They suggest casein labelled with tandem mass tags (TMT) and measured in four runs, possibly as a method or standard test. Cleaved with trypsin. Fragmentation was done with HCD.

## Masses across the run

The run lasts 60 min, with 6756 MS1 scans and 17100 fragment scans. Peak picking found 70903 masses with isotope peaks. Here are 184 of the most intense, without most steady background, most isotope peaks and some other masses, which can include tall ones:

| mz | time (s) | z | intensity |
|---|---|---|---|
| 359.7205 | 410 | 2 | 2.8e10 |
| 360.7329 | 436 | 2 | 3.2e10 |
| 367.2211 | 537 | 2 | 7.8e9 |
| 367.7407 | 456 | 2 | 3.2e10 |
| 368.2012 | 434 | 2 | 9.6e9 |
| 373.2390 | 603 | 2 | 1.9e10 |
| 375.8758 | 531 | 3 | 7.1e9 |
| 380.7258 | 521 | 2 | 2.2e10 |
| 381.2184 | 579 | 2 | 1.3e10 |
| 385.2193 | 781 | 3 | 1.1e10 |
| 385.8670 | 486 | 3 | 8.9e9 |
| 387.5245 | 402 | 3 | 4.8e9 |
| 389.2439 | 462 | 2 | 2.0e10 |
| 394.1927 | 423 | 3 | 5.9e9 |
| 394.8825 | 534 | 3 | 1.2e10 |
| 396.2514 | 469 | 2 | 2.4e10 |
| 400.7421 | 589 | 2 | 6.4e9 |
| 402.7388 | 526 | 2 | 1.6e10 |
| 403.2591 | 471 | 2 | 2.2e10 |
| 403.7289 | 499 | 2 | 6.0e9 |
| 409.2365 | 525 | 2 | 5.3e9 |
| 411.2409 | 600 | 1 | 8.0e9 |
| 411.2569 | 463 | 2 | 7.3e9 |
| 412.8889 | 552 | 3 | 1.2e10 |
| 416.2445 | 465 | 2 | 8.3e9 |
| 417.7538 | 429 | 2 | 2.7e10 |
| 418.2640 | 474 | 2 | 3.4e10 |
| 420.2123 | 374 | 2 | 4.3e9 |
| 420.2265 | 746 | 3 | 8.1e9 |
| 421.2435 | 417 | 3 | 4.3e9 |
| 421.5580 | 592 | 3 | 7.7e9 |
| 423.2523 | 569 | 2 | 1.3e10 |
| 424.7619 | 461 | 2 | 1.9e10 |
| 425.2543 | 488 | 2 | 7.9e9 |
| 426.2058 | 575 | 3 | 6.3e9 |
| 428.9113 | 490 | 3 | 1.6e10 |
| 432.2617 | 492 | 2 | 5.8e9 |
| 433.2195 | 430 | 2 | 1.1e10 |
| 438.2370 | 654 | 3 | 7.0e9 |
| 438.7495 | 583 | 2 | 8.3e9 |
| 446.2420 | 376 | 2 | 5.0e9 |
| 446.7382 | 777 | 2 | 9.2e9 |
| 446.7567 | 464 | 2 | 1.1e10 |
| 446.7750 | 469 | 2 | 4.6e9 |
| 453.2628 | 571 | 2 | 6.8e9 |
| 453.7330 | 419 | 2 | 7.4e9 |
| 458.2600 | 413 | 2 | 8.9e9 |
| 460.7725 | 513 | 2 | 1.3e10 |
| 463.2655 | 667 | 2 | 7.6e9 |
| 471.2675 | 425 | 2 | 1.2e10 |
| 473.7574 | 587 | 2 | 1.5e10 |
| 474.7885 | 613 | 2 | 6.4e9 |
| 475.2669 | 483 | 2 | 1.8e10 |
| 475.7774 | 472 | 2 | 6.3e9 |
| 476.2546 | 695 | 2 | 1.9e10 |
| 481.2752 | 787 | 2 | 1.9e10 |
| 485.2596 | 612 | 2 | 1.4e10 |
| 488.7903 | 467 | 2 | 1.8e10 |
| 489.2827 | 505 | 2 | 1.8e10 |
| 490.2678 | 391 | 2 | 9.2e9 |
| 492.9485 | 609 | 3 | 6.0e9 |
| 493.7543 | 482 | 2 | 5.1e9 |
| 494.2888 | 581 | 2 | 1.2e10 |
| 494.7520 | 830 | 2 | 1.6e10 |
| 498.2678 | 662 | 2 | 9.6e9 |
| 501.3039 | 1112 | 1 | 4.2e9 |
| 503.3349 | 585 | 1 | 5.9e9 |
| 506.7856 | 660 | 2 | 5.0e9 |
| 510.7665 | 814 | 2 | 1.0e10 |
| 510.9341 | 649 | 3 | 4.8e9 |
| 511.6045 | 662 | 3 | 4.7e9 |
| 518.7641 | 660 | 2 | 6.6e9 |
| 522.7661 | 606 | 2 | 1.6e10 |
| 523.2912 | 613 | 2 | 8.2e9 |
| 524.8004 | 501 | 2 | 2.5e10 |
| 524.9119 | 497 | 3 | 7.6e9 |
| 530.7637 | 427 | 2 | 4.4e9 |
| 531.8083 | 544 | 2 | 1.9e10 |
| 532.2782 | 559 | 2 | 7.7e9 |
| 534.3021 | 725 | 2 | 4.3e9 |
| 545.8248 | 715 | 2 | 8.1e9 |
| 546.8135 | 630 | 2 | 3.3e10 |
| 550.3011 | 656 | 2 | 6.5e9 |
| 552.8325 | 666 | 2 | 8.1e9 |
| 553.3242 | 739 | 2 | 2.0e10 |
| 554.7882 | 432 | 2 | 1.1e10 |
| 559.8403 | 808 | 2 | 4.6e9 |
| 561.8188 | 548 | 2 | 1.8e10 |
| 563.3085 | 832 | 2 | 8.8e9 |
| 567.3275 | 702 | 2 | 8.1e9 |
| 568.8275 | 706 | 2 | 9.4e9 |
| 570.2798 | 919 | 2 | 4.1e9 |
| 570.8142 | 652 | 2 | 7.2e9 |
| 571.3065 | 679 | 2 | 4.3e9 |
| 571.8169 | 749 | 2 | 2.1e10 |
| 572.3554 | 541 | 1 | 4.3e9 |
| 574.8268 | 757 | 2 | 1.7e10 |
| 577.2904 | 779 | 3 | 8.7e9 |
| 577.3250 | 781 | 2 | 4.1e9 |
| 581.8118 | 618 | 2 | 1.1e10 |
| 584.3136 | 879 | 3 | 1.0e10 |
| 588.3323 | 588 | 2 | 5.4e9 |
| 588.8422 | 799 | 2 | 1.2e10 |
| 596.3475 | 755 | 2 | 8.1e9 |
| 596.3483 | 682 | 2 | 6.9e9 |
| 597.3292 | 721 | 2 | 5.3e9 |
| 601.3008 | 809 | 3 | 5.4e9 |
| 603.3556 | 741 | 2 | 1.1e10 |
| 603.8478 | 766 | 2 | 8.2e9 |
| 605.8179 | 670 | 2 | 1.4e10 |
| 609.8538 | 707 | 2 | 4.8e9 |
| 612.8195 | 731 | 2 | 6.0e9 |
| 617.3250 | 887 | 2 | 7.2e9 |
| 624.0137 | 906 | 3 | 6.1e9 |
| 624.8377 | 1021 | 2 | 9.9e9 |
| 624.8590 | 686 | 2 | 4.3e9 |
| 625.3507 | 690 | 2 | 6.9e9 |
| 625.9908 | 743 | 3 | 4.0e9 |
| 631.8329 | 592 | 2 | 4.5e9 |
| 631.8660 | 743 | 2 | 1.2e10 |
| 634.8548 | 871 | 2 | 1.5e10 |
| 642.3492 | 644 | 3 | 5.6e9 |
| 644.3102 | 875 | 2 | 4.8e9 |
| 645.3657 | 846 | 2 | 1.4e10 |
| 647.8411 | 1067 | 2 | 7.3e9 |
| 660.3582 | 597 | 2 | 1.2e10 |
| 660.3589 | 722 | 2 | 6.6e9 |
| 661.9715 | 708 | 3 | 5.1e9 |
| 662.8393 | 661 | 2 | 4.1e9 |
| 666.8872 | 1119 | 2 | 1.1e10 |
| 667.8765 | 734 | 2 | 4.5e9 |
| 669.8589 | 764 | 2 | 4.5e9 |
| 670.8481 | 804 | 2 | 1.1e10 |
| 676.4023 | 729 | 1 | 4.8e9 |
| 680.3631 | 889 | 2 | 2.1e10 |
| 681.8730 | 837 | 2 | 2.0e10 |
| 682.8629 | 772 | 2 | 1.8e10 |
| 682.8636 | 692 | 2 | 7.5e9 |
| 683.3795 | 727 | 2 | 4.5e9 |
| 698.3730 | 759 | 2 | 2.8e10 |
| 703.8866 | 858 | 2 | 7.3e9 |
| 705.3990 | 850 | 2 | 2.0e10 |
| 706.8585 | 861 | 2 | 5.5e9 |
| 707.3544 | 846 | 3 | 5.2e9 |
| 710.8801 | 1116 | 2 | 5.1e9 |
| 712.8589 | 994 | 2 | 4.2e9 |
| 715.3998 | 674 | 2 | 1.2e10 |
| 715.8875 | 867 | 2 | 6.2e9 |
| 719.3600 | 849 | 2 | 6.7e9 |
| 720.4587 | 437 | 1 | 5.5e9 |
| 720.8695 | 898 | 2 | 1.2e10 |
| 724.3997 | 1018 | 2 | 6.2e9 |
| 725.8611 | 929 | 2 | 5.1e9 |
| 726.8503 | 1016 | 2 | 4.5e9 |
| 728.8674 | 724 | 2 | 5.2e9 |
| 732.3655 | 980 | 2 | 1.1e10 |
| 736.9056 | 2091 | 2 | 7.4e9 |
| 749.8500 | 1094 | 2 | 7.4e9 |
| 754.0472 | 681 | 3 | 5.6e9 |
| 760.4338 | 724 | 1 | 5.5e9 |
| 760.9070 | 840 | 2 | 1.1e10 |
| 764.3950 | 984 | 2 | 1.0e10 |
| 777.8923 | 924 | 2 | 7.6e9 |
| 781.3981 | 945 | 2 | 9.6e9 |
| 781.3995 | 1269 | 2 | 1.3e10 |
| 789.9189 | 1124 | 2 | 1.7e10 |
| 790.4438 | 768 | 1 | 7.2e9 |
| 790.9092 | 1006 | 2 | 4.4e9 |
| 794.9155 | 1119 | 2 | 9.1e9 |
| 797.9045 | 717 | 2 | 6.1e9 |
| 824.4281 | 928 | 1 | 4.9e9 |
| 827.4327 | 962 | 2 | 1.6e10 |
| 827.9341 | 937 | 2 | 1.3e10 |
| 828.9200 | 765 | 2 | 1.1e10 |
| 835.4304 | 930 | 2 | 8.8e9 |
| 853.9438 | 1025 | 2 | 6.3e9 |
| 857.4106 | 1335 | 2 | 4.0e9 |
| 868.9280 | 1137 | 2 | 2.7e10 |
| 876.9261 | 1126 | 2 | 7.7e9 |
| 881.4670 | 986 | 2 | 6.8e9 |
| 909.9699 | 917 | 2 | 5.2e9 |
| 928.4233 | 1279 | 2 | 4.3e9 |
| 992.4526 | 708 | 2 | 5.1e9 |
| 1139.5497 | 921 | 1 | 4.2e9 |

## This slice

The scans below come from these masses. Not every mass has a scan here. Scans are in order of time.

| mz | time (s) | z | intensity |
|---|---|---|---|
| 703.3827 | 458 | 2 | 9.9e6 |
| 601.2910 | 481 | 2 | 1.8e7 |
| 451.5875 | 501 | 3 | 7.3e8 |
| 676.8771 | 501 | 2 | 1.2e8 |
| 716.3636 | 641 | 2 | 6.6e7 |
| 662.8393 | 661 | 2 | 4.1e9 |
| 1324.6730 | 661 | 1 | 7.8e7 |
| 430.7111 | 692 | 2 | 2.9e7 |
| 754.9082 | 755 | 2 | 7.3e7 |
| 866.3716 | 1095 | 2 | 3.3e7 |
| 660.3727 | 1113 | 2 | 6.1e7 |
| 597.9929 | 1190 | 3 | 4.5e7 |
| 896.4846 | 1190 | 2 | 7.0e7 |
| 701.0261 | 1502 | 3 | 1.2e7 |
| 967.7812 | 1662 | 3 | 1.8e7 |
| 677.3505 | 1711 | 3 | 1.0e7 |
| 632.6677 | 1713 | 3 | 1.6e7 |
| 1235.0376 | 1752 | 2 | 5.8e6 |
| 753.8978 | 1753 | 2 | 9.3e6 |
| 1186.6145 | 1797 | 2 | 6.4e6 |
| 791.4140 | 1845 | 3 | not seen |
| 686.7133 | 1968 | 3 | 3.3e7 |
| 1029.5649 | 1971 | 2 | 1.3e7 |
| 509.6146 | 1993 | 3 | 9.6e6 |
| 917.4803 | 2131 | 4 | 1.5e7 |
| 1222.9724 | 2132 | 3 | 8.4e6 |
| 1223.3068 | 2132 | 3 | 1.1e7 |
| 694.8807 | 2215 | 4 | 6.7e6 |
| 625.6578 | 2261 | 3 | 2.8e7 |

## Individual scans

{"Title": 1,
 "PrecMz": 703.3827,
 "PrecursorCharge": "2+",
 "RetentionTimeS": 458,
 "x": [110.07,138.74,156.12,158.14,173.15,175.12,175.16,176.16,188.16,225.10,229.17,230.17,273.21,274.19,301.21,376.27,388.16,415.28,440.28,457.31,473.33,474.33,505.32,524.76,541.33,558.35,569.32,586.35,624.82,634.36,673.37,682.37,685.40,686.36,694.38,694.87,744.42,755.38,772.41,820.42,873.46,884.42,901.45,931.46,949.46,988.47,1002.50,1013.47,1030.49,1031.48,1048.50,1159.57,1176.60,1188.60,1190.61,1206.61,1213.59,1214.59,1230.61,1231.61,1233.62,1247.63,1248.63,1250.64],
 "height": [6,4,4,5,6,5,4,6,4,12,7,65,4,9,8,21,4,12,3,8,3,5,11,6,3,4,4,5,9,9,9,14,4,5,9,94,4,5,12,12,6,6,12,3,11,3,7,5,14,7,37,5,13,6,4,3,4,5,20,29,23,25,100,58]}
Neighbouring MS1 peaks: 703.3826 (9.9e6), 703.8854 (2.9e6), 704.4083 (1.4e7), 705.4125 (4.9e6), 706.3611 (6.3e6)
Top candidate: [TMT6plex]-AREGEEEK[TMT6plex] - confident, 99%
Peak identities: y1 at 376.27; y2 at 505.32; y3 at 634.36; y5 at 820.42; y6 at 949.46; b1 at 301.21; b2 at 457.31; b3 at 586.35; b5 at 772.41; b6 at 901.45; b7 at 1030.49; y6-H2O at 931.46; b2-NH3 at 440.28; b3-NH3 at 569.32; b5-NH3 at 755.38; b6-NH3 at 884.42; b7-NH3 at 1013.47; a1 at 273.21; a3 at 558.35; a5 at 744.42; a6 at 873.46; a7 at 1002.50; p-H2O^2 at 694.38; p-NH3^2 at 694.87; whole tag at 230.17

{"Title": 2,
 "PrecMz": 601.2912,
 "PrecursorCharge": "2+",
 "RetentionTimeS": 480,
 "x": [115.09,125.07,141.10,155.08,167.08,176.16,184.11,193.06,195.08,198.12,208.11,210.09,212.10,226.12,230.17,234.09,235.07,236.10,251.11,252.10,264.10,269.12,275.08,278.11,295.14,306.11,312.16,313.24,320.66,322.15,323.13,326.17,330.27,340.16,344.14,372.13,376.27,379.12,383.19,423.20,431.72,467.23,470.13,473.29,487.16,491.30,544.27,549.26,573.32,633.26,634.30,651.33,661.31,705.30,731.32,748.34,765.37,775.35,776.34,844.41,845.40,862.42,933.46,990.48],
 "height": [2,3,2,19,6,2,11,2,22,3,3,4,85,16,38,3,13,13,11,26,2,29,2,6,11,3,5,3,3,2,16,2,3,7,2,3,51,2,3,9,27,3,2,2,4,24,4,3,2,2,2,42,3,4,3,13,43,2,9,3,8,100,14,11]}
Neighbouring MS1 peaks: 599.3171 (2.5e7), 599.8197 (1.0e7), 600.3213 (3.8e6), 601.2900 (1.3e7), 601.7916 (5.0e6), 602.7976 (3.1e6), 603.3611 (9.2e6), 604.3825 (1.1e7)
Top candidate: NPGAPNC[Carbamidomethyl]DK[TMT6plex] - confident, 99%
Peak identities: y1 at 376.27; y2 at 491.30; y3 at 651.33; y4 at 765.37; y4^2 at 383.19; y5 at 862.42; y5^2 at 431.72; y6 at 933.46; y6^2 at 467.23; y7 at 990.48; y8^2 at 544.27; b2 at 212.10; b3 at 269.12; b4 at 340.16; y2-H2O at 473.29; y3-NH3 at 634.30; y4-NH3 at 748.34; y5-H2O at 844.41; y5-NH3 at 845.40; y5-NH3^2 at 423.20; b2-NH3 at 195.08; b3-H2O at 251.11; b3-NH3 at 252.10; b4-H2O at 322.15; b4-NH3 at 323.13; a2 at 184.11; a4 at 312.16; internal-PG at 155.08; internal-PGA at 226.12; internal-NC[Carbamidomethyl] at 275.08; internal-PNC[Carbamidomethyl] at 372.13; internal-PNC[Carbamidomethyl]D at 487.16; whole tag at 230.17

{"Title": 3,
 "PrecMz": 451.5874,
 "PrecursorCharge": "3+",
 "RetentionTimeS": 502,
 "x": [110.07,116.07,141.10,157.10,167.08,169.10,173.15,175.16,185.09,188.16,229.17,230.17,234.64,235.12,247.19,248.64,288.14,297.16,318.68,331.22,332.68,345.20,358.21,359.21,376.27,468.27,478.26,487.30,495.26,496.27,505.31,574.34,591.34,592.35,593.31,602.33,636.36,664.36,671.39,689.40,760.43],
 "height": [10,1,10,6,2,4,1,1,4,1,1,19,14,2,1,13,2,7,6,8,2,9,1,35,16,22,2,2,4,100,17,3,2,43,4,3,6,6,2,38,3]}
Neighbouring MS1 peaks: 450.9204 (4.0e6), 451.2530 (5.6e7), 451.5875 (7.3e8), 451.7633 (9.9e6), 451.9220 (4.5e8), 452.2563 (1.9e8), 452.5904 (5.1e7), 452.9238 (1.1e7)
Top candidate: [TMT6plex]-EHPAPSEK[TMT6plex] - confident, 99%
Peak identities: y1 at 376.27; y2 at 505.31; y3 at 592.35; y4 at 689.40; y4^2 at 345.20; y5 at 760.43; b1 at 359.21; b2 at 496.27; b2^2 at 248.64; b3 at 593.31; b3^2 at 297.16; b4 at 664.36; b4^2 at 332.68; y2-H2O at 487.30; y3-H2O at 574.34; y4-H2O at 671.39; b2-H2O at 478.26; a1 at 331.22; a2 at 468.27; a4 at 636.36; internal-PA-CO at 141.10; internal-PS-CO at 157.10; internal-PS-H2O at 167.08; internal-PA at 169.10; internal-PS at 185.09; internal-HP at 235.12; immonium H at 110.07; whole tag at 230.17

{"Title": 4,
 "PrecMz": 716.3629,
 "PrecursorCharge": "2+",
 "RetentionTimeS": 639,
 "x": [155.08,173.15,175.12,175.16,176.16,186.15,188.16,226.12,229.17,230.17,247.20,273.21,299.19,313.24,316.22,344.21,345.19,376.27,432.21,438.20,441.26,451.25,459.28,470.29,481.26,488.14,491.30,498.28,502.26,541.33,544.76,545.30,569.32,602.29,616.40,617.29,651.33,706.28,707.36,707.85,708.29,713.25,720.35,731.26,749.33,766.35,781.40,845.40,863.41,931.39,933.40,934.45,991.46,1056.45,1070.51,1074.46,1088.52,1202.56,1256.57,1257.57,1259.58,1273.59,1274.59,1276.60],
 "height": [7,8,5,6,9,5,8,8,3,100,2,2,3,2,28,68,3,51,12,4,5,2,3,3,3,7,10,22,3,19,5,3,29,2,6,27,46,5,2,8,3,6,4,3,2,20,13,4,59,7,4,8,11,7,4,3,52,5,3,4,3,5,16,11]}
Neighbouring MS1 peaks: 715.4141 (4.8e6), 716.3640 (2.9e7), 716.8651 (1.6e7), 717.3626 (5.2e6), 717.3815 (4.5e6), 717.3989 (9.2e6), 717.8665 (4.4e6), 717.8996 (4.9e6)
Against scan 2, the neutral mass is about 230.14 Da heavier. Recurring here: that scan's y1, y2 and y3.
Top candidate: [TMT6plex]-NPGAPN[Deamidated]C[Carbamidomethyl]DK[TMT6plex] - confident, 99%
Peak identities: y1 at 376.27; y2 at 491.30; y3 at 651.33; y4 at 766.35; y5 at 863.41; y5^2 at 432.21; y6 at 934.45; y7 at 991.46; y8 at 1088.52; y8^2 at 544.76; b1 at 344.21; b2 at 441.26; b3 at 498.28; b4 at 569.32; b6 at 781.40; b8 at 1056.45; y4-NH3 at 749.33; y5-H2O at 845.40; y8-H2O at 1070.51; b3-NH3 at 481.26; a1 at 316.22; a3 at 470.29; a4 at 541.33; p-H2O^2 at 707.36; p-NH3^2 at 707.85; internal-PG at 155.08; internal-PGA at 226.12; internal-PGAPN[Deamidated] at 438.20; internal-PN[Deamidated]C[Carbamidomethyl]D at 488.14; whole tag at 230.17

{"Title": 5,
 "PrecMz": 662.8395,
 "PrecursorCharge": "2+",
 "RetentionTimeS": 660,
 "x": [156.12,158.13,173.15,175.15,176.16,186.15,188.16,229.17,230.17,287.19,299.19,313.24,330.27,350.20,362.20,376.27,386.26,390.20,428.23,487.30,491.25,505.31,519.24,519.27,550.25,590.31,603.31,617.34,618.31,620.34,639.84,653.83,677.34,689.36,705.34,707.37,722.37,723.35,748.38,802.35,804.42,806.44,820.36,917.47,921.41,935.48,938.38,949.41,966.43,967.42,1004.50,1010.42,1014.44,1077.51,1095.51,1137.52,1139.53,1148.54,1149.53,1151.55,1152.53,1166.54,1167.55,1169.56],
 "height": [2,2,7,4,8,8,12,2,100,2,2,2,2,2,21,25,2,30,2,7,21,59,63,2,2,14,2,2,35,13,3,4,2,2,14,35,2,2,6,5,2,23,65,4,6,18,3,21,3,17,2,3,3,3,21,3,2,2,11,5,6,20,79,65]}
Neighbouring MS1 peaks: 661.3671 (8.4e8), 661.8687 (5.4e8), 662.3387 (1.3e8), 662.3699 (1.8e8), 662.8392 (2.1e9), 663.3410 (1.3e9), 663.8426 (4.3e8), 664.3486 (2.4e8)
Top candidate: [TMT6plex]-C[Carbamidomethyl]EVSDEK[TMT6plex] - confident, 99%
Peak identities: y1 at 376.27; y2 at 505.31; y3 at 620.34; y4 at 707.37; y5 at 806.44; y6 at 935.48; b1 at 390.20; b2 at 519.24; b3 at 618.31; b4 at 705.34; b5 at 820.36; b6 at 949.41; y2-H2O at 487.30; y3-NH3 at 603.31; y4-H2O at 689.36; y6-H2O at 917.47; b5-H2O at 802.35; a1 at 362.20; a2 at 491.25; a3 at 590.31; a4 at 677.34; a6 at 921.41; p-H2O^2 at 653.83; whole tag at 230.17

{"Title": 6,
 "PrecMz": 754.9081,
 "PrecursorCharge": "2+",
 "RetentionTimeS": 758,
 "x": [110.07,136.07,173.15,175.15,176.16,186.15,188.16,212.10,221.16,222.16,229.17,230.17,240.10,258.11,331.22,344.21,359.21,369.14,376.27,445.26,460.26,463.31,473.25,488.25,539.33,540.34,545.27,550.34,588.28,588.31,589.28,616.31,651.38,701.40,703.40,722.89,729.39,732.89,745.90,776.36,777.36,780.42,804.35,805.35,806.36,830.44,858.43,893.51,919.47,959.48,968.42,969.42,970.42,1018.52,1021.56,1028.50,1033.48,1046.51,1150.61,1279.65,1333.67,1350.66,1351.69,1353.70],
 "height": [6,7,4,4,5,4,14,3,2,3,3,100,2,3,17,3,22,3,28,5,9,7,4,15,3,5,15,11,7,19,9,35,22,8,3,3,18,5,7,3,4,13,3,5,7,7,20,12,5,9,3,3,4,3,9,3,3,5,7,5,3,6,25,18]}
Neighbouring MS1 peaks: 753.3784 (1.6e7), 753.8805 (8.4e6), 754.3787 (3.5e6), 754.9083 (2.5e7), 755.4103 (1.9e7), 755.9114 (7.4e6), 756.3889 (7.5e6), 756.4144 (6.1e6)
Top candidate: [TMT6plex]-EEGALETSSK[TMT6plex] - confident, 99%
Peak identities: y1 at 376.27; y2 at 463.31; y3 at 550.34; y4 at 651.38; y5 at 780.42; y6 at 893.51; y8 at 1021.56; y9 at 1150.61; b1 at 359.21; b2 at 488.25; b3 at 545.27; b4 at 616.31; b5 at 729.39; b6 at 858.43; b7 at 959.48; b8 at 1046.51; b8-H2O at 1028.50; a1 at 331.22; a2 at 460.26; a4 at 588.31; a5 at 701.40; a6 at 830.44; a8 at 1018.52; p-H2O^2 at 745.90; internal-EGA-H2O at 240.10; internal-EGA at 258.11; whole tag at 230.17

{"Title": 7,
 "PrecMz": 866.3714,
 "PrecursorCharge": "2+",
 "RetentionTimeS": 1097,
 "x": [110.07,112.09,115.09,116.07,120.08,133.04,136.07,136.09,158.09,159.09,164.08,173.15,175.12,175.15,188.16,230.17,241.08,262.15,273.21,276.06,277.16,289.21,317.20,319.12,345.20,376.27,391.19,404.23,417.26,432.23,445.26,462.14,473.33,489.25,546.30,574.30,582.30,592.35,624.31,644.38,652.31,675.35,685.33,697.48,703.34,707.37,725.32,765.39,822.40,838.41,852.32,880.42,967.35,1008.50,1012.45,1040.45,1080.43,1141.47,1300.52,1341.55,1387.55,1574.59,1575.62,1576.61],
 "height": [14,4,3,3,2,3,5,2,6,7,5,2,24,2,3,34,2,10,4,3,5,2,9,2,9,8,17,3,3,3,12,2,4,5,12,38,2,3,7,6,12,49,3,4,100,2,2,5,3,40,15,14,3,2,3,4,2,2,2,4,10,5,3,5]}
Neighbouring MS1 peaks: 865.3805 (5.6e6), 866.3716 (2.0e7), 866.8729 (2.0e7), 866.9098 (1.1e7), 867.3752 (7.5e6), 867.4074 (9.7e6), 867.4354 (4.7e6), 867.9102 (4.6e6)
Top candidate: [TMT6plex]-DSGYIDC[Carbamidomethyl]WDSER - confident, 99%
Peak identities: y1 at 175.12; y3 at 391.19; y6 at 852.32; y7 at 967.35; y8 at 1080.43; y10 at 1300.52; y11 at 1387.55; b1 at 345.20; b2 at 432.23; b3 at 489.25; b4 at 652.31; b5 at 765.39; b6 at 880.42; b7 at 1040.45; b9 at 1341.55; y1-NH3 at 158.09; a1 at 317.20; a2 at 404.23; a4 at 624.31; a7 at 1012.45; internal-DC[Carbamidomethyl]W at 462.14; immonium R-NH3 at 112.09; immonium C(cam) at 133.04; immonium Y at 136.07; immonium W at 159.09; whole tag at 230.17

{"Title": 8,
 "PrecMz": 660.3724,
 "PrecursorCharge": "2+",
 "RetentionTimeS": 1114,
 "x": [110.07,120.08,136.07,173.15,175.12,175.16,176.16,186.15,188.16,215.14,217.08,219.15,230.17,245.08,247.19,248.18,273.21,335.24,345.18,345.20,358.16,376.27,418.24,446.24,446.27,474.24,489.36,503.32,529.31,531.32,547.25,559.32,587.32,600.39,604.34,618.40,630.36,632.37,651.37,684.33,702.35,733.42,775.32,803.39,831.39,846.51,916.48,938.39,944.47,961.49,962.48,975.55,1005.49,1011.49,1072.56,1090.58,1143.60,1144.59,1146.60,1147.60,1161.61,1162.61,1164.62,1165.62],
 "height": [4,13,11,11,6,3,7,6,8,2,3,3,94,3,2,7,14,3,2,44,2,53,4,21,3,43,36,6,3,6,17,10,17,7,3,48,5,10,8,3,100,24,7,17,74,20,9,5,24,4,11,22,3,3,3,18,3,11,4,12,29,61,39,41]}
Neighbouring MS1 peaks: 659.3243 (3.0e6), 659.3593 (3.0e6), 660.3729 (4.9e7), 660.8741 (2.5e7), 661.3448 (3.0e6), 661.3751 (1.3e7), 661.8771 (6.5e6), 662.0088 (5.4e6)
Top candidate: [TMT6plex]-DELDELK[TMT6plex] - confident, 99%
Peak identities: y1 at 376.27; y2 at 489.36; y3 at 618.40; y4 at 733.42; y5 at 846.51; y6 at 975.55; b1 at 345.20; b2 at 474.24; b3 at 587.32; b4 at 702.35; b5 at 831.39; b6 at 944.47; y3-H2O at 600.39; b4-H2O at 684.33; a2 at 446.24; a3 at 559.32; a5 at 803.39; a6 at 916.48; p-H2O^2 at 651.37; internal-DE-CO at 217.08; internal-DE at 245.08; internal-ELD at 358.16; whole tag at 230.17

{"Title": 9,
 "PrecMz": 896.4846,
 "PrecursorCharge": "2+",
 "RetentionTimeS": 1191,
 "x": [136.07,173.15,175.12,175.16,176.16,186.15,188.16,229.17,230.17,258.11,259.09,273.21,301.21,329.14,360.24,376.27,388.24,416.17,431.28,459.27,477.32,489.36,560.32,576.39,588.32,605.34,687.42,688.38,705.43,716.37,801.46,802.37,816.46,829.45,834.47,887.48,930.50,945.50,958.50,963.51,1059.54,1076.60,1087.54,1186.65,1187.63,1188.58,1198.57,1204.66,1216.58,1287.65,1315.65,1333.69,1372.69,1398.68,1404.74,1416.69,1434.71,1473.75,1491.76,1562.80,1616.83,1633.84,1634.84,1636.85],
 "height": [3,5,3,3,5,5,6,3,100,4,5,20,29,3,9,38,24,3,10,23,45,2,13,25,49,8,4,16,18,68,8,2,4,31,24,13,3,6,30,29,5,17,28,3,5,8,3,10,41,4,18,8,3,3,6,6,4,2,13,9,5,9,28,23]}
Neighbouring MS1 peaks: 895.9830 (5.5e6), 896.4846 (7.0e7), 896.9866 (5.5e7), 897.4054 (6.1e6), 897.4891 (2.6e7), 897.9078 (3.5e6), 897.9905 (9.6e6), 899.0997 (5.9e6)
Top candidate: [TMT6plex]-ASAEQIEEEVTK[TMT6plex] - confident, 99%
Peak identities: y1 at 376.27; y2 at 477.32; y3 at 576.39; y4 at 705.43; y5 at 834.47; y6 at 963.51; y7 at 1076.60; y8 at 1204.66; y9 at 1333.69; y10 at 1404.74; y11 at 1491.76; b1 at 301.21; b2 at 388.24; b3 at 459.27; b4 at 588.32; b5 at 716.37; b6 at 829.45; b7 at 958.50; b8 at 1087.54; b9 at 1216.58; b10 at 1315.65; b11 at 1416.69; y4-H2O at 687.42; y5-H2O at 816.46; y6-H2O at 945.50; y8-H2O at 1186.65; y8-NH3 at 1187.63; y11-H2O at 1473.75; b9-H2O at 1198.57; b11-H2O at 1398.68; a1 at 273.21; a2 at 360.24; a3 at 431.28; a4 at 560.32; a5 at 688.38; a6 at 801.46; a7 at 930.50; a8 at 1059.54; a9 at 1188.58; a10 at 1287.65; p-H2O^2 at 887.48; internal-EQ at 258.11; internal-EE at 259.09; internal-AEQ at 329.14; internal-SAEQ at 416.17; whole tag at 230.17

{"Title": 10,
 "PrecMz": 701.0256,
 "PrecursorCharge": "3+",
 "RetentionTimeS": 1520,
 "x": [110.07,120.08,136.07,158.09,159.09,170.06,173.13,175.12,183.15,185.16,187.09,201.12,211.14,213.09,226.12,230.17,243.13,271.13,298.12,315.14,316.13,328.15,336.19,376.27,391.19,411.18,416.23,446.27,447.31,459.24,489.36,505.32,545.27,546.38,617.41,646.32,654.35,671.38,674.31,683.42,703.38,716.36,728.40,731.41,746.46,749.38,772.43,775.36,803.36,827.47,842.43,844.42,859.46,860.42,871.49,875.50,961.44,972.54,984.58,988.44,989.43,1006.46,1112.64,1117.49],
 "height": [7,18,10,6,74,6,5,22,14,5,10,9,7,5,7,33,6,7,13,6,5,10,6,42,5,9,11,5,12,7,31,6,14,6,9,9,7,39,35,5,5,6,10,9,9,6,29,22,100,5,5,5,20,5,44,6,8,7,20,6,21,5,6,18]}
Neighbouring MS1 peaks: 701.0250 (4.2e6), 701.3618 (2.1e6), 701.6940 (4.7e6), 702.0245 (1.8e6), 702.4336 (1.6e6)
Top candidate: [TMT6plex]-ADEEEWQIVTPQTGLR - confident, 99%
Peak identities: y1 at 175.12; y4 at 446.27; y6 at 671.38; y6^2 at 336.19; y7 at 772.43; y8 at 871.49; y9 at 984.58; y10 at 1112.64; b2 at 416.23; b3 at 545.27; b4 at 674.31; b5 at 803.36; b6 at 989.43; b7 at 1117.49; y1-NH3 at 158.09; y6-NH3 at 654.35; a4 at 646.32; a5 at 775.36; a6 at 961.44; internal-VT-CO at 173.13; internal-VT at 201.12; internal-PQ at 226.12; internal-WQ at 315.14; immonium W at 159.09; whole tag at 230.17

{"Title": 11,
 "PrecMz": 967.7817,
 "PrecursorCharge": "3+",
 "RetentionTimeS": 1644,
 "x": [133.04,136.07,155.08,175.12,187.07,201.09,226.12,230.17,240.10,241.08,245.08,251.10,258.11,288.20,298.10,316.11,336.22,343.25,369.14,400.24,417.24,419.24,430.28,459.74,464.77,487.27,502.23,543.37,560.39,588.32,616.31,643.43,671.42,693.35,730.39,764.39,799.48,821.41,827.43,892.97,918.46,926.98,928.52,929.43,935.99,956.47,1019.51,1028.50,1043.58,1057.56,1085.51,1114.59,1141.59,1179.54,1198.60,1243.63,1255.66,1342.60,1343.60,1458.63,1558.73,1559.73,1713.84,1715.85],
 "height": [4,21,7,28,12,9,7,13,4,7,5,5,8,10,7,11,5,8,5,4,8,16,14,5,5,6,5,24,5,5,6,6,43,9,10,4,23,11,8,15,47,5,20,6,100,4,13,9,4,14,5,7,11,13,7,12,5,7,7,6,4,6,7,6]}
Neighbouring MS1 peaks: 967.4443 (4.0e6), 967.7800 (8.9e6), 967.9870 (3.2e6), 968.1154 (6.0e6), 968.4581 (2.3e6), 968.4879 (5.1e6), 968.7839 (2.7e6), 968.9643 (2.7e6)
Top candidate: [TMT6plex]-LSLQQEEGEAEDYC[Carbamidomethyl]TPGAFELER picked at isotope +1 - fairly confident, 90%
Peak identities: y1 at 175.12; y3 at 417.24; y5 at 693.35; y6 at 764.39; y7 at 821.41; y8 at 918.46; y8^2 at 459.74; y9 at 1019.51; y10 at 1179.54; y11 at 1342.60; b1 at 343.25; b2 at 430.28; b3 at 543.37; b4 at 671.42; b5 at 799.48; b6 at 928.52; b7 at 1057.56; b8 at 1114.59; b9 at 1243.63; b12 at 1558.73; a4 at 643.43; internal-PG at 155.08; internal-EG at 187.07; internal-EA at 201.09; internal-PGA at 226.12; internal-QE-H2O at 240.10; internal-ED at 245.08; internal-QE at 258.11; internal-EEG-H2O at 298.10; internal-EEG at 316.11; internal-PGAFE at 502.23; immonium C(cam) at 133.04; immonium Y at 136.07; whole tag at 230.17; y11 iso1 at 1343.60; b12 iso1 at 1559.73

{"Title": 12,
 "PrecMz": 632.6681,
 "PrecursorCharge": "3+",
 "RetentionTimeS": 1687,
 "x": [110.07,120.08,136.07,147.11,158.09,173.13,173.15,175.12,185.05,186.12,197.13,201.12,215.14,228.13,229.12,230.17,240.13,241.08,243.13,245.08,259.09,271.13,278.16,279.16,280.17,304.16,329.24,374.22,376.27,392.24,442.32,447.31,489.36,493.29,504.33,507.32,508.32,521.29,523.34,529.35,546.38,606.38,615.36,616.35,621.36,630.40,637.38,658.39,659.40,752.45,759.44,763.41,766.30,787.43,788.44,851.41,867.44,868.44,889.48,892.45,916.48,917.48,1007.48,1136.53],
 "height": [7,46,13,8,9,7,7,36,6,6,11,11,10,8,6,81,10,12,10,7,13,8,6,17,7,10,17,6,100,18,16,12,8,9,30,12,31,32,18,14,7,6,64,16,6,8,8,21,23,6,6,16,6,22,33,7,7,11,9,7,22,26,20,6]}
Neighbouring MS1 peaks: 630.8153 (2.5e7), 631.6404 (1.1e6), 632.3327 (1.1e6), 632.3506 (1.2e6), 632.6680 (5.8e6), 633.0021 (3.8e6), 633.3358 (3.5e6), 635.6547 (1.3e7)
Top candidate: [TMT6plex]-VLSEEEIDDNFK[TMT6plex] - confident, 99%
Peak identities: y1 at 376.27; y2 at 523.34; y3 at 637.38; y5 at 867.44; b1 at 329.24; b2 at 442.32; b3 at 529.35; b4 at 658.39; b5 at 787.43; b6 at 916.48; a4 at 630.40; a5 at 759.44; immonium F at 120.08; whole tag at 230.17

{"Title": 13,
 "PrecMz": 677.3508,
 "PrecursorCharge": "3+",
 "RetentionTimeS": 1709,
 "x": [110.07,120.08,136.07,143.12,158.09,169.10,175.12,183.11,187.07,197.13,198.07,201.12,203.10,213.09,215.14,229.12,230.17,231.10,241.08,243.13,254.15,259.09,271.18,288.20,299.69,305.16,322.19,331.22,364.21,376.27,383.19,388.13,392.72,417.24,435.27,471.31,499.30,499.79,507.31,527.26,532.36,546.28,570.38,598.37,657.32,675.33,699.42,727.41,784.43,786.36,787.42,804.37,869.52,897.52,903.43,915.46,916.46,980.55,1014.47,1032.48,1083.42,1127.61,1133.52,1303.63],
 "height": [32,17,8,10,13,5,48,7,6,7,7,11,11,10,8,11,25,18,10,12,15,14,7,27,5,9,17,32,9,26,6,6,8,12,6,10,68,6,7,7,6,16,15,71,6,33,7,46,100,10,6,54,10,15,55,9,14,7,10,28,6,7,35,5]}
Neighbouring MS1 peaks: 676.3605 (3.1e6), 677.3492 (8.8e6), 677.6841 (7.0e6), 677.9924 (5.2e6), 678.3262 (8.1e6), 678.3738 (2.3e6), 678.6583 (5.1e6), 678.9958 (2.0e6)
Top candidate: [TMT6plex]-TPAVEGLTEVEEEELR - confident, 99%
Peak identities: y1 at 175.12; y2 at 288.20; y3 at 417.24; y4 at 546.28; y5 at 675.33; y6 at 804.37; y7 at 903.43; y8 at 1032.48; y9 at 1133.52; y11 at 1303.63; b1 at 331.22; b3 at 499.30; b4 at 598.37; b5 at 727.41; b6 at 784.43; b7 at 897.52; b9 at 1127.61; y1-NH3 at 158.09; y2-NH3 at 271.18; y5-H2O at 657.32; y6-H2O at 786.36; y8-H2O at 1014.47; b8-H2O at 980.55; a3 at 471.31; a4 at 570.38; a5 at 699.42; a7 at 869.52; internal-PA at 169.10; internal-EG at 187.07; internal-LT-H2O at 197.13; internal-VE-CO at 201.12; internal-TE-CO at 203.10; internal-TE-H2O at 213.09; internal-LT at 215.14; internal-VE at 229.12; internal-TE at 231.10; internal-EE-H2O at 241.08; internal-EL at 243.13; internal-EE at 259.09; internal-EEE at 388.13; whole tag at 230.17

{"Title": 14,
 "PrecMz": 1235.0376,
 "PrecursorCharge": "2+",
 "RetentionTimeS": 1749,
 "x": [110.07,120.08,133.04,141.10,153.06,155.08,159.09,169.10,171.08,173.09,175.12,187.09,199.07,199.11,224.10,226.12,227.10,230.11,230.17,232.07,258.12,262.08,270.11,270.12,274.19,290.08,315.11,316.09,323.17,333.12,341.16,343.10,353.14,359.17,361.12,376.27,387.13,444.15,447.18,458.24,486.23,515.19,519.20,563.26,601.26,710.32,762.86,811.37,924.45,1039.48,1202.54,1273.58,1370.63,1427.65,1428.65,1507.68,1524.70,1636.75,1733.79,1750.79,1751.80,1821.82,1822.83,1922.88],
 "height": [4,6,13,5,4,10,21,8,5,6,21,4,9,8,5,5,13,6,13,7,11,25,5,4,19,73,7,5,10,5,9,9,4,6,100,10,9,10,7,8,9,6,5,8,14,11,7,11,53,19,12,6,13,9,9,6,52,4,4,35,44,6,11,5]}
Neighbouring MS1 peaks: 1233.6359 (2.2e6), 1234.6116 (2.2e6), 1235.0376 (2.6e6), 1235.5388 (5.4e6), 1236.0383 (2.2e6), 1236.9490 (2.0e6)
Top candidate: C[Carbamidomethyl]EAWTAPEPGPAYDLTFC[Carbamidomethyl]EVR - confident, 99%
Peak identities: y1 at 175.12; y2 at 274.19; y4 at 563.26; y5 at 710.32; y6 at 811.37; y7 at 924.45; y8 at 1039.48; y9 at 1202.54; y10 at 1273.58; y11 at 1370.63; y12 at 1427.65; y13 at 1524.70; y13^2 at 762.86; y15 at 1750.79; y16 at 1821.82; y17 at 1922.88; b2 at 290.08; b3 at 361.12; y13-NH3 at 1507.68; y15-NH3 at 1733.79; b3-H2O at 343.10; a1 at 133.04; a2 at 262.08; a3 at 333.12; internal-AP-CO at 141.10; internal-PG at 155.08; internal-AP at 169.10; internal-TA at 173.09; internal-PE-CO at 199.11; internal-GPA at 226.12; internal-PE at 227.10; internal-AW at 258.12; internal-PGPA at 323.17; internal-AWT-H2O at 341.16; internal-AWT at 359.17; internal-PAYD at 447.18; internal-PGPAY at 486.23; internal-PGPAYD at 601.26; immonium F at 120.08; immonium W at 159.09; y12 iso1 at 1428.65; y15 iso1 at 1751.80; y16 iso1 at 1822.83

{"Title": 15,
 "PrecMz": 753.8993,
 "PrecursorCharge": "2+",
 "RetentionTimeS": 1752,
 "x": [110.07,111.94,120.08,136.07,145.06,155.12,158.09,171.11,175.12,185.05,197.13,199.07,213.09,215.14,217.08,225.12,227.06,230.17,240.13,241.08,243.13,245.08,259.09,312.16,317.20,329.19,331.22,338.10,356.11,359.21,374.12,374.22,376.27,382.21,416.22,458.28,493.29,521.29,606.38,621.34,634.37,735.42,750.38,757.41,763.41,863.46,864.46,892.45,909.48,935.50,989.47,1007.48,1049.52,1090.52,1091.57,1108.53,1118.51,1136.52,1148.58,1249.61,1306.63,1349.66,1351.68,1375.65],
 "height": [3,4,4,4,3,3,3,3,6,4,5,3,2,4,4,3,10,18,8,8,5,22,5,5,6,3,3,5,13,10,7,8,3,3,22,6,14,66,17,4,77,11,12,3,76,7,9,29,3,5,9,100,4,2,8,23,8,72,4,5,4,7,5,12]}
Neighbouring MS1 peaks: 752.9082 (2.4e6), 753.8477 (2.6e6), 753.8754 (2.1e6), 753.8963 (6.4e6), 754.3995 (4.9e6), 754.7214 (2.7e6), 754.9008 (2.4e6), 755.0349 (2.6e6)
Top candidate: [TMT6plex]-EVYELLDSPGR - fairly confident, 90%
Peak identities: y1 at 175.12; y3 at 329.19; y4 at 416.22; y7 at 757.41; y9 at 1049.52; y10 at 1148.58; b1 at 359.21; b2 at 458.28; b3 at 621.34; b4 at 750.38; b5 at 863.46; b7 at 1091.57; y1-NH3 at 158.09; y3-NH3 at 312.16; a1 at 331.22; immonium Y at 136.07; whole tag at 230.17

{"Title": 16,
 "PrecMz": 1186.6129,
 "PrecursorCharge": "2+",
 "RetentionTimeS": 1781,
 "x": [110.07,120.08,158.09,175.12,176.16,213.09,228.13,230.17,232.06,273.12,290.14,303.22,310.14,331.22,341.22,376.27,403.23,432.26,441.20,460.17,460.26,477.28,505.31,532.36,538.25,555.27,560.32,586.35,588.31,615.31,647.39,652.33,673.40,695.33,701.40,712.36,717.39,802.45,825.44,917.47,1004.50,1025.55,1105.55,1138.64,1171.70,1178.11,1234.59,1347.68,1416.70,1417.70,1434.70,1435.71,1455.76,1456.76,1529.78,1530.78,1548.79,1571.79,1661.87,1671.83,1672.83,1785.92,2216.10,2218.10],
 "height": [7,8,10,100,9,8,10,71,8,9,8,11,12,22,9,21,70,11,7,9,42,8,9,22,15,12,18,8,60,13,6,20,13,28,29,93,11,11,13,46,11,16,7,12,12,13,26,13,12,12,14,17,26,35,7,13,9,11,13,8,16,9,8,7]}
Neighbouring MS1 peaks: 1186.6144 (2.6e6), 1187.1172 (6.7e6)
Top candidate: [TMT6plex]-TEQLTDSTEISLLPPDIDR - confident, 99%
Peak identities: y1 at 175.12; y2 at 290.14; y3 at 403.23; y5 at 615.31; y6 at 712.36; y7 at 825.44; y9 at 1025.55; y10 at 1138.64; y13 at 1455.76; y15 at 1671.83; b1 at 331.22; b2 at 460.26; b3 at 588.31; b4 at 701.40; b5 at 802.45; b6 at 917.47; b7 at 1004.50; b8 at 1105.55; b9 at 1234.59; b10 at 1347.68; b11 at 1434.70; y1-NH3 at 158.09; y2-NH3 at 273.12; y6-NH3 at 695.33; b11-H2O at 1416.70; b12-H2O at 1529.78; a1 at 303.22; a2 at 432.26; a3 at 560.32; a4 at 673.40; internal-PD at 213.09; internal-PPD at 310.14; internal-PDID at 441.20; internal-PPDID at 538.25; whole tag at 230.17; b11-H2O iso1 at 1417.70; b11 iso1 at 1435.71; y13 iso1 at 1456.76; b12-H2O iso1 at 1530.78

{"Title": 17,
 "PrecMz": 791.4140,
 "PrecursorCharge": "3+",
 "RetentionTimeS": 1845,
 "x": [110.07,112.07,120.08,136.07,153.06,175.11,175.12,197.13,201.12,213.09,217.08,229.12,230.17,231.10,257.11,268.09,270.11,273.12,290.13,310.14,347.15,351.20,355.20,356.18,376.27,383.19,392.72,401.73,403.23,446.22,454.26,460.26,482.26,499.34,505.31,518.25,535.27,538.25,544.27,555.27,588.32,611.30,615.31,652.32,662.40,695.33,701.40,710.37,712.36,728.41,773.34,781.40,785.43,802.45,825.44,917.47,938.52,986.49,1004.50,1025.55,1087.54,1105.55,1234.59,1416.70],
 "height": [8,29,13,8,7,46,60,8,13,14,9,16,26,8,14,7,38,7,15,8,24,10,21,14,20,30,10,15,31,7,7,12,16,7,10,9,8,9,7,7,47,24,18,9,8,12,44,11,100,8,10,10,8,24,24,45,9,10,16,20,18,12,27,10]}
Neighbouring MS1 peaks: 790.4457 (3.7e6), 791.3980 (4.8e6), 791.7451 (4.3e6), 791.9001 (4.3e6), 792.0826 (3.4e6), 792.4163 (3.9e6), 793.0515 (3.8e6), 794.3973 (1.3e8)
The same neutral mass as scan 16, at another charge. The peaks in common include that scan's b8, b9, y1, y3, y5, y6, y7 and y9.
Top candidate: [TMT6plex]-TEQLTDSTEISLLPPDIDR - confident, 99%
Peak identities: y1 at 175.12; y3 at 403.23; y4 at 518.25; y5 at 615.31; y6 at 712.36; y7 at 825.44; y8 at 938.52; y9 at 1025.55; b2 at 460.26; b3 at 588.32; b4 at 701.40; b5 at 802.45; b6 at 917.47; b7 at 1004.50; b8 at 1105.55; b9 at 1234.59; y2-NH3 at 273.12; y6-NH3 at 695.33; b7-H2O at 986.49; b8-H2O at 1087.54; b11-H2O at 1416.70; internal-IS at 201.12; internal-PD at 213.09; internal-TD at 217.08; internal-DI at 229.12; internal-TE at 231.10; internal-PPD at 310.14; internal-PPDID at 538.25; whole tag at 230.17

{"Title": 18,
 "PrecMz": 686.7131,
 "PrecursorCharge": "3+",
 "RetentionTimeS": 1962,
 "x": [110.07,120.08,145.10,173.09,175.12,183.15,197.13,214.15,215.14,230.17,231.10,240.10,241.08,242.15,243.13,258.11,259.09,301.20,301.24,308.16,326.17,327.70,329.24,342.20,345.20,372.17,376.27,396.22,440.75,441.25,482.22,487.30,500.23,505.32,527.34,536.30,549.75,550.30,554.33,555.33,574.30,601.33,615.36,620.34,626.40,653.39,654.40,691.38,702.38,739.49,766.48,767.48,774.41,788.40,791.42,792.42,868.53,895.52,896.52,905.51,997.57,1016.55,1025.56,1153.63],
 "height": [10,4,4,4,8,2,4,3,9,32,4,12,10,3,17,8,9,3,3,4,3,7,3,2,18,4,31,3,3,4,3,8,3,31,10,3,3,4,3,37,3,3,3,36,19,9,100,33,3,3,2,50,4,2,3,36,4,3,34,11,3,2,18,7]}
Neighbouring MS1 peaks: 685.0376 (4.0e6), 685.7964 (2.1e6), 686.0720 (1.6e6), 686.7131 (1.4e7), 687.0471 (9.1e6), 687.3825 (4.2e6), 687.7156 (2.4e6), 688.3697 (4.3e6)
Top candidate: [TMT6plex]-DPLVLEEQLTADEK[TMT6plex] - confident, 99%
Peak identities: y1 at 376.27; y2 at 505.32; y3 at 620.34; y4 at 691.38; y5 at 792.42; y6 at 905.51; b1 at 345.20; b3 at 555.33; b4 at 654.40; b5 at 767.48; b6 at 896.52; b7 at 1025.56; b8 at 1153.63; y2-H2O at 487.30; y5-H2O at 774.41; y7-NH3 at 1016.55; a3 at 527.34; a4 at 626.40; a5 at 739.49; a6 at 868.53; a7 at 997.57; internal-TA-CO at 145.10; internal-TA at 173.09; internal-LT-H2O at 197.13; internal-QL-CO at 214.15; internal-LT at 215.14; internal-EE-CO at 231.10; internal-EQ-H2O at 240.10; internal-EE-H2O at 241.08; internal-QL at 242.15; internal-LE at 243.13; internal-EQ at 258.11; internal-EE at 259.09; internal-VLE at 342.20; internal-LEE at 372.17; internal-LEEQ at 500.23; whole tag at 230.17

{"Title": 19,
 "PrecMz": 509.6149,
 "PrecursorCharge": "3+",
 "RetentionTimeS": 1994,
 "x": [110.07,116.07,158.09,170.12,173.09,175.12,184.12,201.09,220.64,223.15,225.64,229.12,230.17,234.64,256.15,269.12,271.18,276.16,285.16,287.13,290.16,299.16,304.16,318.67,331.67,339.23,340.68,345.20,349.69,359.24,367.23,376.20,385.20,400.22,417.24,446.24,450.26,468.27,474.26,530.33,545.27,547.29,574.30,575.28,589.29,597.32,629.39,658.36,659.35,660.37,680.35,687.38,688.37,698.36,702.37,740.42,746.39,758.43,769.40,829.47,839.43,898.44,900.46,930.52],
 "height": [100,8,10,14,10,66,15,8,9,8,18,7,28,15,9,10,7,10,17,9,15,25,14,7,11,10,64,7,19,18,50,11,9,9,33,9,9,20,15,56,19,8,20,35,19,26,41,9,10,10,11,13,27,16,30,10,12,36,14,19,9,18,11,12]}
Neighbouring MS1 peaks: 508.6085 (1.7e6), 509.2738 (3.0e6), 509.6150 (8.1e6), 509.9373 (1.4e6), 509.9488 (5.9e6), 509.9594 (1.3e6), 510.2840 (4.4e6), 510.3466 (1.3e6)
Top candidate: [TMT6plex]-HTETAEVLLER - confident, 99%
Peak identities: y1 at 175.12; y2 at 304.16; y3 at 417.24; y4 at 530.33; y5 at 629.39; y6 at 758.43; y7 at 829.47; y8 at 930.52; b1 at 367.23; b1^2 at 184.12; b2 at 468.27; b2^2 at 234.64; b3 at 597.32; b3^2 at 299.16; b4 at 698.36; b4^2 at 349.69; b5 at 769.40; b5^2 at 385.20; b6 at 898.44; y1-NH3 at 158.09; y2-NH3 at 287.13; y3-NH3 at 400.22; y6-H2O at 740.42; b2-H2O at 450.26; b2-H2O^2 at 225.64; b3-H2O^2 at 290.16; b4-H2O at 680.35; b4-H2O^2 at 340.68; b5-H2O^2 at 376.20; a1 at 339.23; internal-TA at 173.09; internal-AE at 201.09; internal-EV at 229.12; immonium H at 110.07; whole tag at 230.17

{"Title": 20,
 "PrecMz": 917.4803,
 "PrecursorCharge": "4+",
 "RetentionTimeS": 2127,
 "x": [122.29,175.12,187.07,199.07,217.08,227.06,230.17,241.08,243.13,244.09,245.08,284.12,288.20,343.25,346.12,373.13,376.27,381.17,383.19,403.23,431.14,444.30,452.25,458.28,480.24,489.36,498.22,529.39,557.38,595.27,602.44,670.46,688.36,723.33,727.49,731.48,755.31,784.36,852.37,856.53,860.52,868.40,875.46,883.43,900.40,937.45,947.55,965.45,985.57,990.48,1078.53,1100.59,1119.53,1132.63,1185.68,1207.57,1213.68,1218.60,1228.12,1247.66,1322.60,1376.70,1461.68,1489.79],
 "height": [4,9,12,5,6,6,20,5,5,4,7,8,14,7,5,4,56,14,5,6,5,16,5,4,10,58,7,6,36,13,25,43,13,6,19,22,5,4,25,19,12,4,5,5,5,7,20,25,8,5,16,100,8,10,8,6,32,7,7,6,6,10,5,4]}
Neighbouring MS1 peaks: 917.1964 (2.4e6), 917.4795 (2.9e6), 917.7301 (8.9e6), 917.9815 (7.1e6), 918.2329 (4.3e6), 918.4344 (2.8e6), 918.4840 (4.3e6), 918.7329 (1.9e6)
Top candidate: [TMT6plex]-LTIIGEEDLPPGEVDQELIEDGQSEEILK[TMT6plex] - confident, 99%
Peak identities: y1 at 376.27; y2 at 489.36; y3 at 602.44; y4 at 731.48; y5 at 860.52; y6 at 947.55; y8 at 1132.63; y9 at 1247.66; y10 at 1376.70; y11 at 1489.79; b1 at 343.25; b2 at 444.30; b3 at 557.38; b4 at 670.46; b5 at 727.49; b6 at 856.53; b7 at 985.57; b8 at 1100.59; b9 at 1213.68; a3 at 529.39; a9 at 1185.68; internal-GE at 187.07; internal-SE-H2O at 199.07; internal-SE at 217.08; internal-ED-H2O at 227.06; internal-EL at 243.13; internal-DQ at 244.09; internal-ED at 245.08; internal-PGE at 284.12; internal-SEE at 346.12; internal-DQE at 373.13; internal-PPGE at 381.17; internal-PGEV at 383.19; internal-GEED at 431.14; internal-PPGEV at 480.24; internal-PGEVD at 498.22; internal-PPGEVD at 595.27; whole tag at 230.17

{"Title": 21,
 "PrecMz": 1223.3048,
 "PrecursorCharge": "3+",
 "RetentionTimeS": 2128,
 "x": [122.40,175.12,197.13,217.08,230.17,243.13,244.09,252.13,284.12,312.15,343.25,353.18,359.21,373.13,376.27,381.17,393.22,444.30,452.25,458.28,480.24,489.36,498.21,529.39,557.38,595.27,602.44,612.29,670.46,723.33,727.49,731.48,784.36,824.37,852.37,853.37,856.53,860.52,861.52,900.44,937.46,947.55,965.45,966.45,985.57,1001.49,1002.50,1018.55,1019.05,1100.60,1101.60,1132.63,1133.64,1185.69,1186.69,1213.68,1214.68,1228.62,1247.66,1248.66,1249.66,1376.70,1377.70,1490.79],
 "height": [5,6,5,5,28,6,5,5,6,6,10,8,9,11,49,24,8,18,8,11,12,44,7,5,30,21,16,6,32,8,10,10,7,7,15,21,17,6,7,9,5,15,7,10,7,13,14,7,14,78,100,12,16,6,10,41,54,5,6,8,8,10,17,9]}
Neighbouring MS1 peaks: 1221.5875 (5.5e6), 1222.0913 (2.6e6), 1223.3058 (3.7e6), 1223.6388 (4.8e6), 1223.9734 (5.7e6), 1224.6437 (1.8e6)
Top candidate: [TMT6plex]-LTIIGEEDLPPGEVDQELIEDGQSEEILK[TMT6plex] picked at isotope +1 - confident, 98%
Peak identities: y1 at 376.27; y2 at 489.36; y3 at 602.44; y4 at 731.48; y5 at 860.52; y6 at 947.55; y8 at 1132.63; y9 at 1247.66; y10 at 1376.70; b1 at 343.25; b2 at 444.30; b3 at 557.38; b4 at 670.46; b5 at 727.49; b6 at 856.53; b7 at 985.57; b8 at 1100.60; b9 at 1213.68; a3 at 529.39; a9 at 1185.69; internal-SE at 217.08; internal-EL at 243.13; internal-DQ at 244.09; internal-PPG at 252.13; internal-PGE at 284.12; internal-DQE at 373.13; internal-PPGE at 381.17; internal-PPGEV at 480.24; internal-PGEVD at 498.21; internal-PPGEVD at 595.27; whole tag at 230.17; y5 iso1 at 861.52; b8 iso1 at 1101.60; y8 iso1 at 1133.64; a9 iso1 at 1186.69; b9 iso1 at 1214.68; y9 iso1 at 1248.66; y9 iso2 at 1249.66; y10 iso1 at 1377.70

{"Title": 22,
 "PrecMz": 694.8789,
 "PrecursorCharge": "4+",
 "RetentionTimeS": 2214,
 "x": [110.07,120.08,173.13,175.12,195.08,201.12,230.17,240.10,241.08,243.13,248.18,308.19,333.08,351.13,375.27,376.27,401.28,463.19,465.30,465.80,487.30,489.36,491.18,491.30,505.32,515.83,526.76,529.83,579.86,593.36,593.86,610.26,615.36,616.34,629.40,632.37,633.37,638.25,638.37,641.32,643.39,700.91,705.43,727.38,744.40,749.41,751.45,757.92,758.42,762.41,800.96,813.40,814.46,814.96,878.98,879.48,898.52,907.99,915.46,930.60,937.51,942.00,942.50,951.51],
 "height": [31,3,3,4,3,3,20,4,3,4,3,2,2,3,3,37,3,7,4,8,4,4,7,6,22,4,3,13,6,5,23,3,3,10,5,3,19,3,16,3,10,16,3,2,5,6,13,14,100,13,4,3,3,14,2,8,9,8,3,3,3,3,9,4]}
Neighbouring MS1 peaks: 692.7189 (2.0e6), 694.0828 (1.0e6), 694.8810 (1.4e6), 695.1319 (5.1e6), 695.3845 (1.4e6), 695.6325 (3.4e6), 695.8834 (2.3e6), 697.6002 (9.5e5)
Top candidate: [TMT6plex]-TK[TMT6plex]LEQQVDDLEGSLEQEK[TMT6plex] - confident, 99%
Peak identities: y1 at 376.27; y2 at 505.32; y3 at 633.37; y4 at 762.41; b3^2 at 401.28; b4 at 930.60; b4^2 at 465.80; b5^2 at 529.83; b6^2 at 593.86; b7^2 at 643.39; b8^2 at 700.91; b9^2 at 758.42; b10^2 at 814.96; b11^2 at 879.48; b12^2 at 907.99; b13^2 at 951.51; y2-H2O at 487.30; y3-H2O at 615.36; y3-NH3 at 616.34; y3-H2O^2 at 308.19; y4-H2O at 744.40; b9-H2O^2 at 749.41; b13-H2O^2 at 942.50; internal-SL-CO at 173.13; internal-SL at 201.12; internal-LE at 243.13; whole tag at 230.17

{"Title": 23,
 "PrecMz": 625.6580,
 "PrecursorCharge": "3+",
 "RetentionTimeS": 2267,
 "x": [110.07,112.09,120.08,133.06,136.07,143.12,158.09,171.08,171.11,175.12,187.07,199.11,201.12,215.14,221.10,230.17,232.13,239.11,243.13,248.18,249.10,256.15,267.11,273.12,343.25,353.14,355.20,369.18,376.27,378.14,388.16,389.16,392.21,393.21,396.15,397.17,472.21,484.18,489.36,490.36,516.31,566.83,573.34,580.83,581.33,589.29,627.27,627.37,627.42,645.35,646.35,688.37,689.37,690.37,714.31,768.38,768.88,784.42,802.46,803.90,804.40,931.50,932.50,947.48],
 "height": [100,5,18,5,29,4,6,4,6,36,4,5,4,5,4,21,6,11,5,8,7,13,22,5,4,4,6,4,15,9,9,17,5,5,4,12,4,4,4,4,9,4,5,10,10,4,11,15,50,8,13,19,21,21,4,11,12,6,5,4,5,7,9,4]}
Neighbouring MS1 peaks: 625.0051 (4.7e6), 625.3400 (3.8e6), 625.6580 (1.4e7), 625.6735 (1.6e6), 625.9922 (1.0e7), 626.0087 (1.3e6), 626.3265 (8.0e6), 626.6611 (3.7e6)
Top candidate: [TMT6plex]-LTEDLEYHELLDR - confident, 99%
Peak identities: y1 at 175.12; y4 at 516.31; y5 at 645.35; b1 at 343.25; b3 at 573.34; b4 at 688.37; y1-NH3 at 158.09; y2-NH3 at 273.12; b11-H2O^2 at 784.42; immonium H at 110.07; immonium R-NH3 at 112.09; immonium Y at 136.07; whole tag at 230.17

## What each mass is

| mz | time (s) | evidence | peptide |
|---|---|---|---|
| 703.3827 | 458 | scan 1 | [TMT6plex]-AREGEEEK[TMT6plex] |
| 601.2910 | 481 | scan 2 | NPGAPNC[Carbamidomethyl]DK[TMT6plex] |
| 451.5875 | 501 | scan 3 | [TMT6plex]-EHPAPSEK[TMT6plex] |
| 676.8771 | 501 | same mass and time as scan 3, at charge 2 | [TMT6plex]-EHPAPSEK[TMT6plex] |
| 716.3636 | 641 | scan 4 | [TMT6plex]-NPGAPN[Deamidated]C[Carbamidomethyl]DK[TMT6plex] |
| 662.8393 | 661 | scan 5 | [TMT6plex]-C[Carbamidomethyl]EVSDEK[TMT6plex] |
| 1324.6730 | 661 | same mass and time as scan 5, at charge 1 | [TMT6plex]-C[Carbamidomethyl]EVSDEK[TMT6plex] |
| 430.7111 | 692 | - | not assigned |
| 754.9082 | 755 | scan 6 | [TMT6plex]-EEGALETSSK[TMT6plex] |
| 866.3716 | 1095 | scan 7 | [TMT6plex]-DSGYIDC[Carbamidomethyl]WDSER |
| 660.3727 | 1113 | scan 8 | [TMT6plex]-DELDELK[TMT6plex] |
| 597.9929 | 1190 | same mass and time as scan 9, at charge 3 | [TMT6plex]-ASAEQIEEEVTK[TMT6plex] |
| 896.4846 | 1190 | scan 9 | [TMT6plex]-ASAEQIEEEVTK[TMT6plex] |
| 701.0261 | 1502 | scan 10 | [TMT6plex]-ADEEEWQIVTPQTGLR |
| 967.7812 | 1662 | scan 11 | [TMT6plex]-LSLQQEEGEAEDYC[Carbamidomethyl]TPGAFELER picked at isotope +1 |
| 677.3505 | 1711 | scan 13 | [TMT6plex]-TPAVEGLTEVEEEELR |
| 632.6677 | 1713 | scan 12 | [TMT6plex]-VLSEEEIDDNFK[TMT6plex] |
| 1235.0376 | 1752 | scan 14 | C[Carbamidomethyl]EAWTAPEPGPAYDLTFC[Carbamidomethyl]EVR |
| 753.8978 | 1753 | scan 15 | [TMT6plex]-EVYELLDSPGR |
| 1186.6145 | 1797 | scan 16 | [TMT6plex]-TEQLTDSTEISLLPPDIDR |
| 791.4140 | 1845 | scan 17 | [TMT6plex]-TEQLTDSTEISLLPPDIDR |
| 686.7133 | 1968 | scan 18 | [TMT6plex]-DPLVLEEQLTADEK[TMT6plex] |
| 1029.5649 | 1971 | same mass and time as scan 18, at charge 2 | [TMT6plex]-DPLVLEEQLTADEK[TMT6plex] |
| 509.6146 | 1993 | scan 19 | [TMT6plex]-HTETAEVLLER |
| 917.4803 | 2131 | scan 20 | [TMT6plex]-LTIIGEEDLPPGEVDQELIEDGQSEEILK[TMT6plex] |
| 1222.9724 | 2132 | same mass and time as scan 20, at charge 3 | [TMT6plex]-LTIIGEEDLPPGEVDQELIEDGQSEEILK[TMT6plex] |
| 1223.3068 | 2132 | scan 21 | [TMT6plex]-LTIIGEEDLPPGEVDQELIEDGQSEEILK[TMT6plex] picked at isotope +1 |
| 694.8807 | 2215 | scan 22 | [TMT6plex]-TK[TMT6plex]LEQQVDDLEGSLEQEK[TMT6plex] |
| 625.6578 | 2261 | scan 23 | [TMT6plex]-LTEDLEYHELLDR |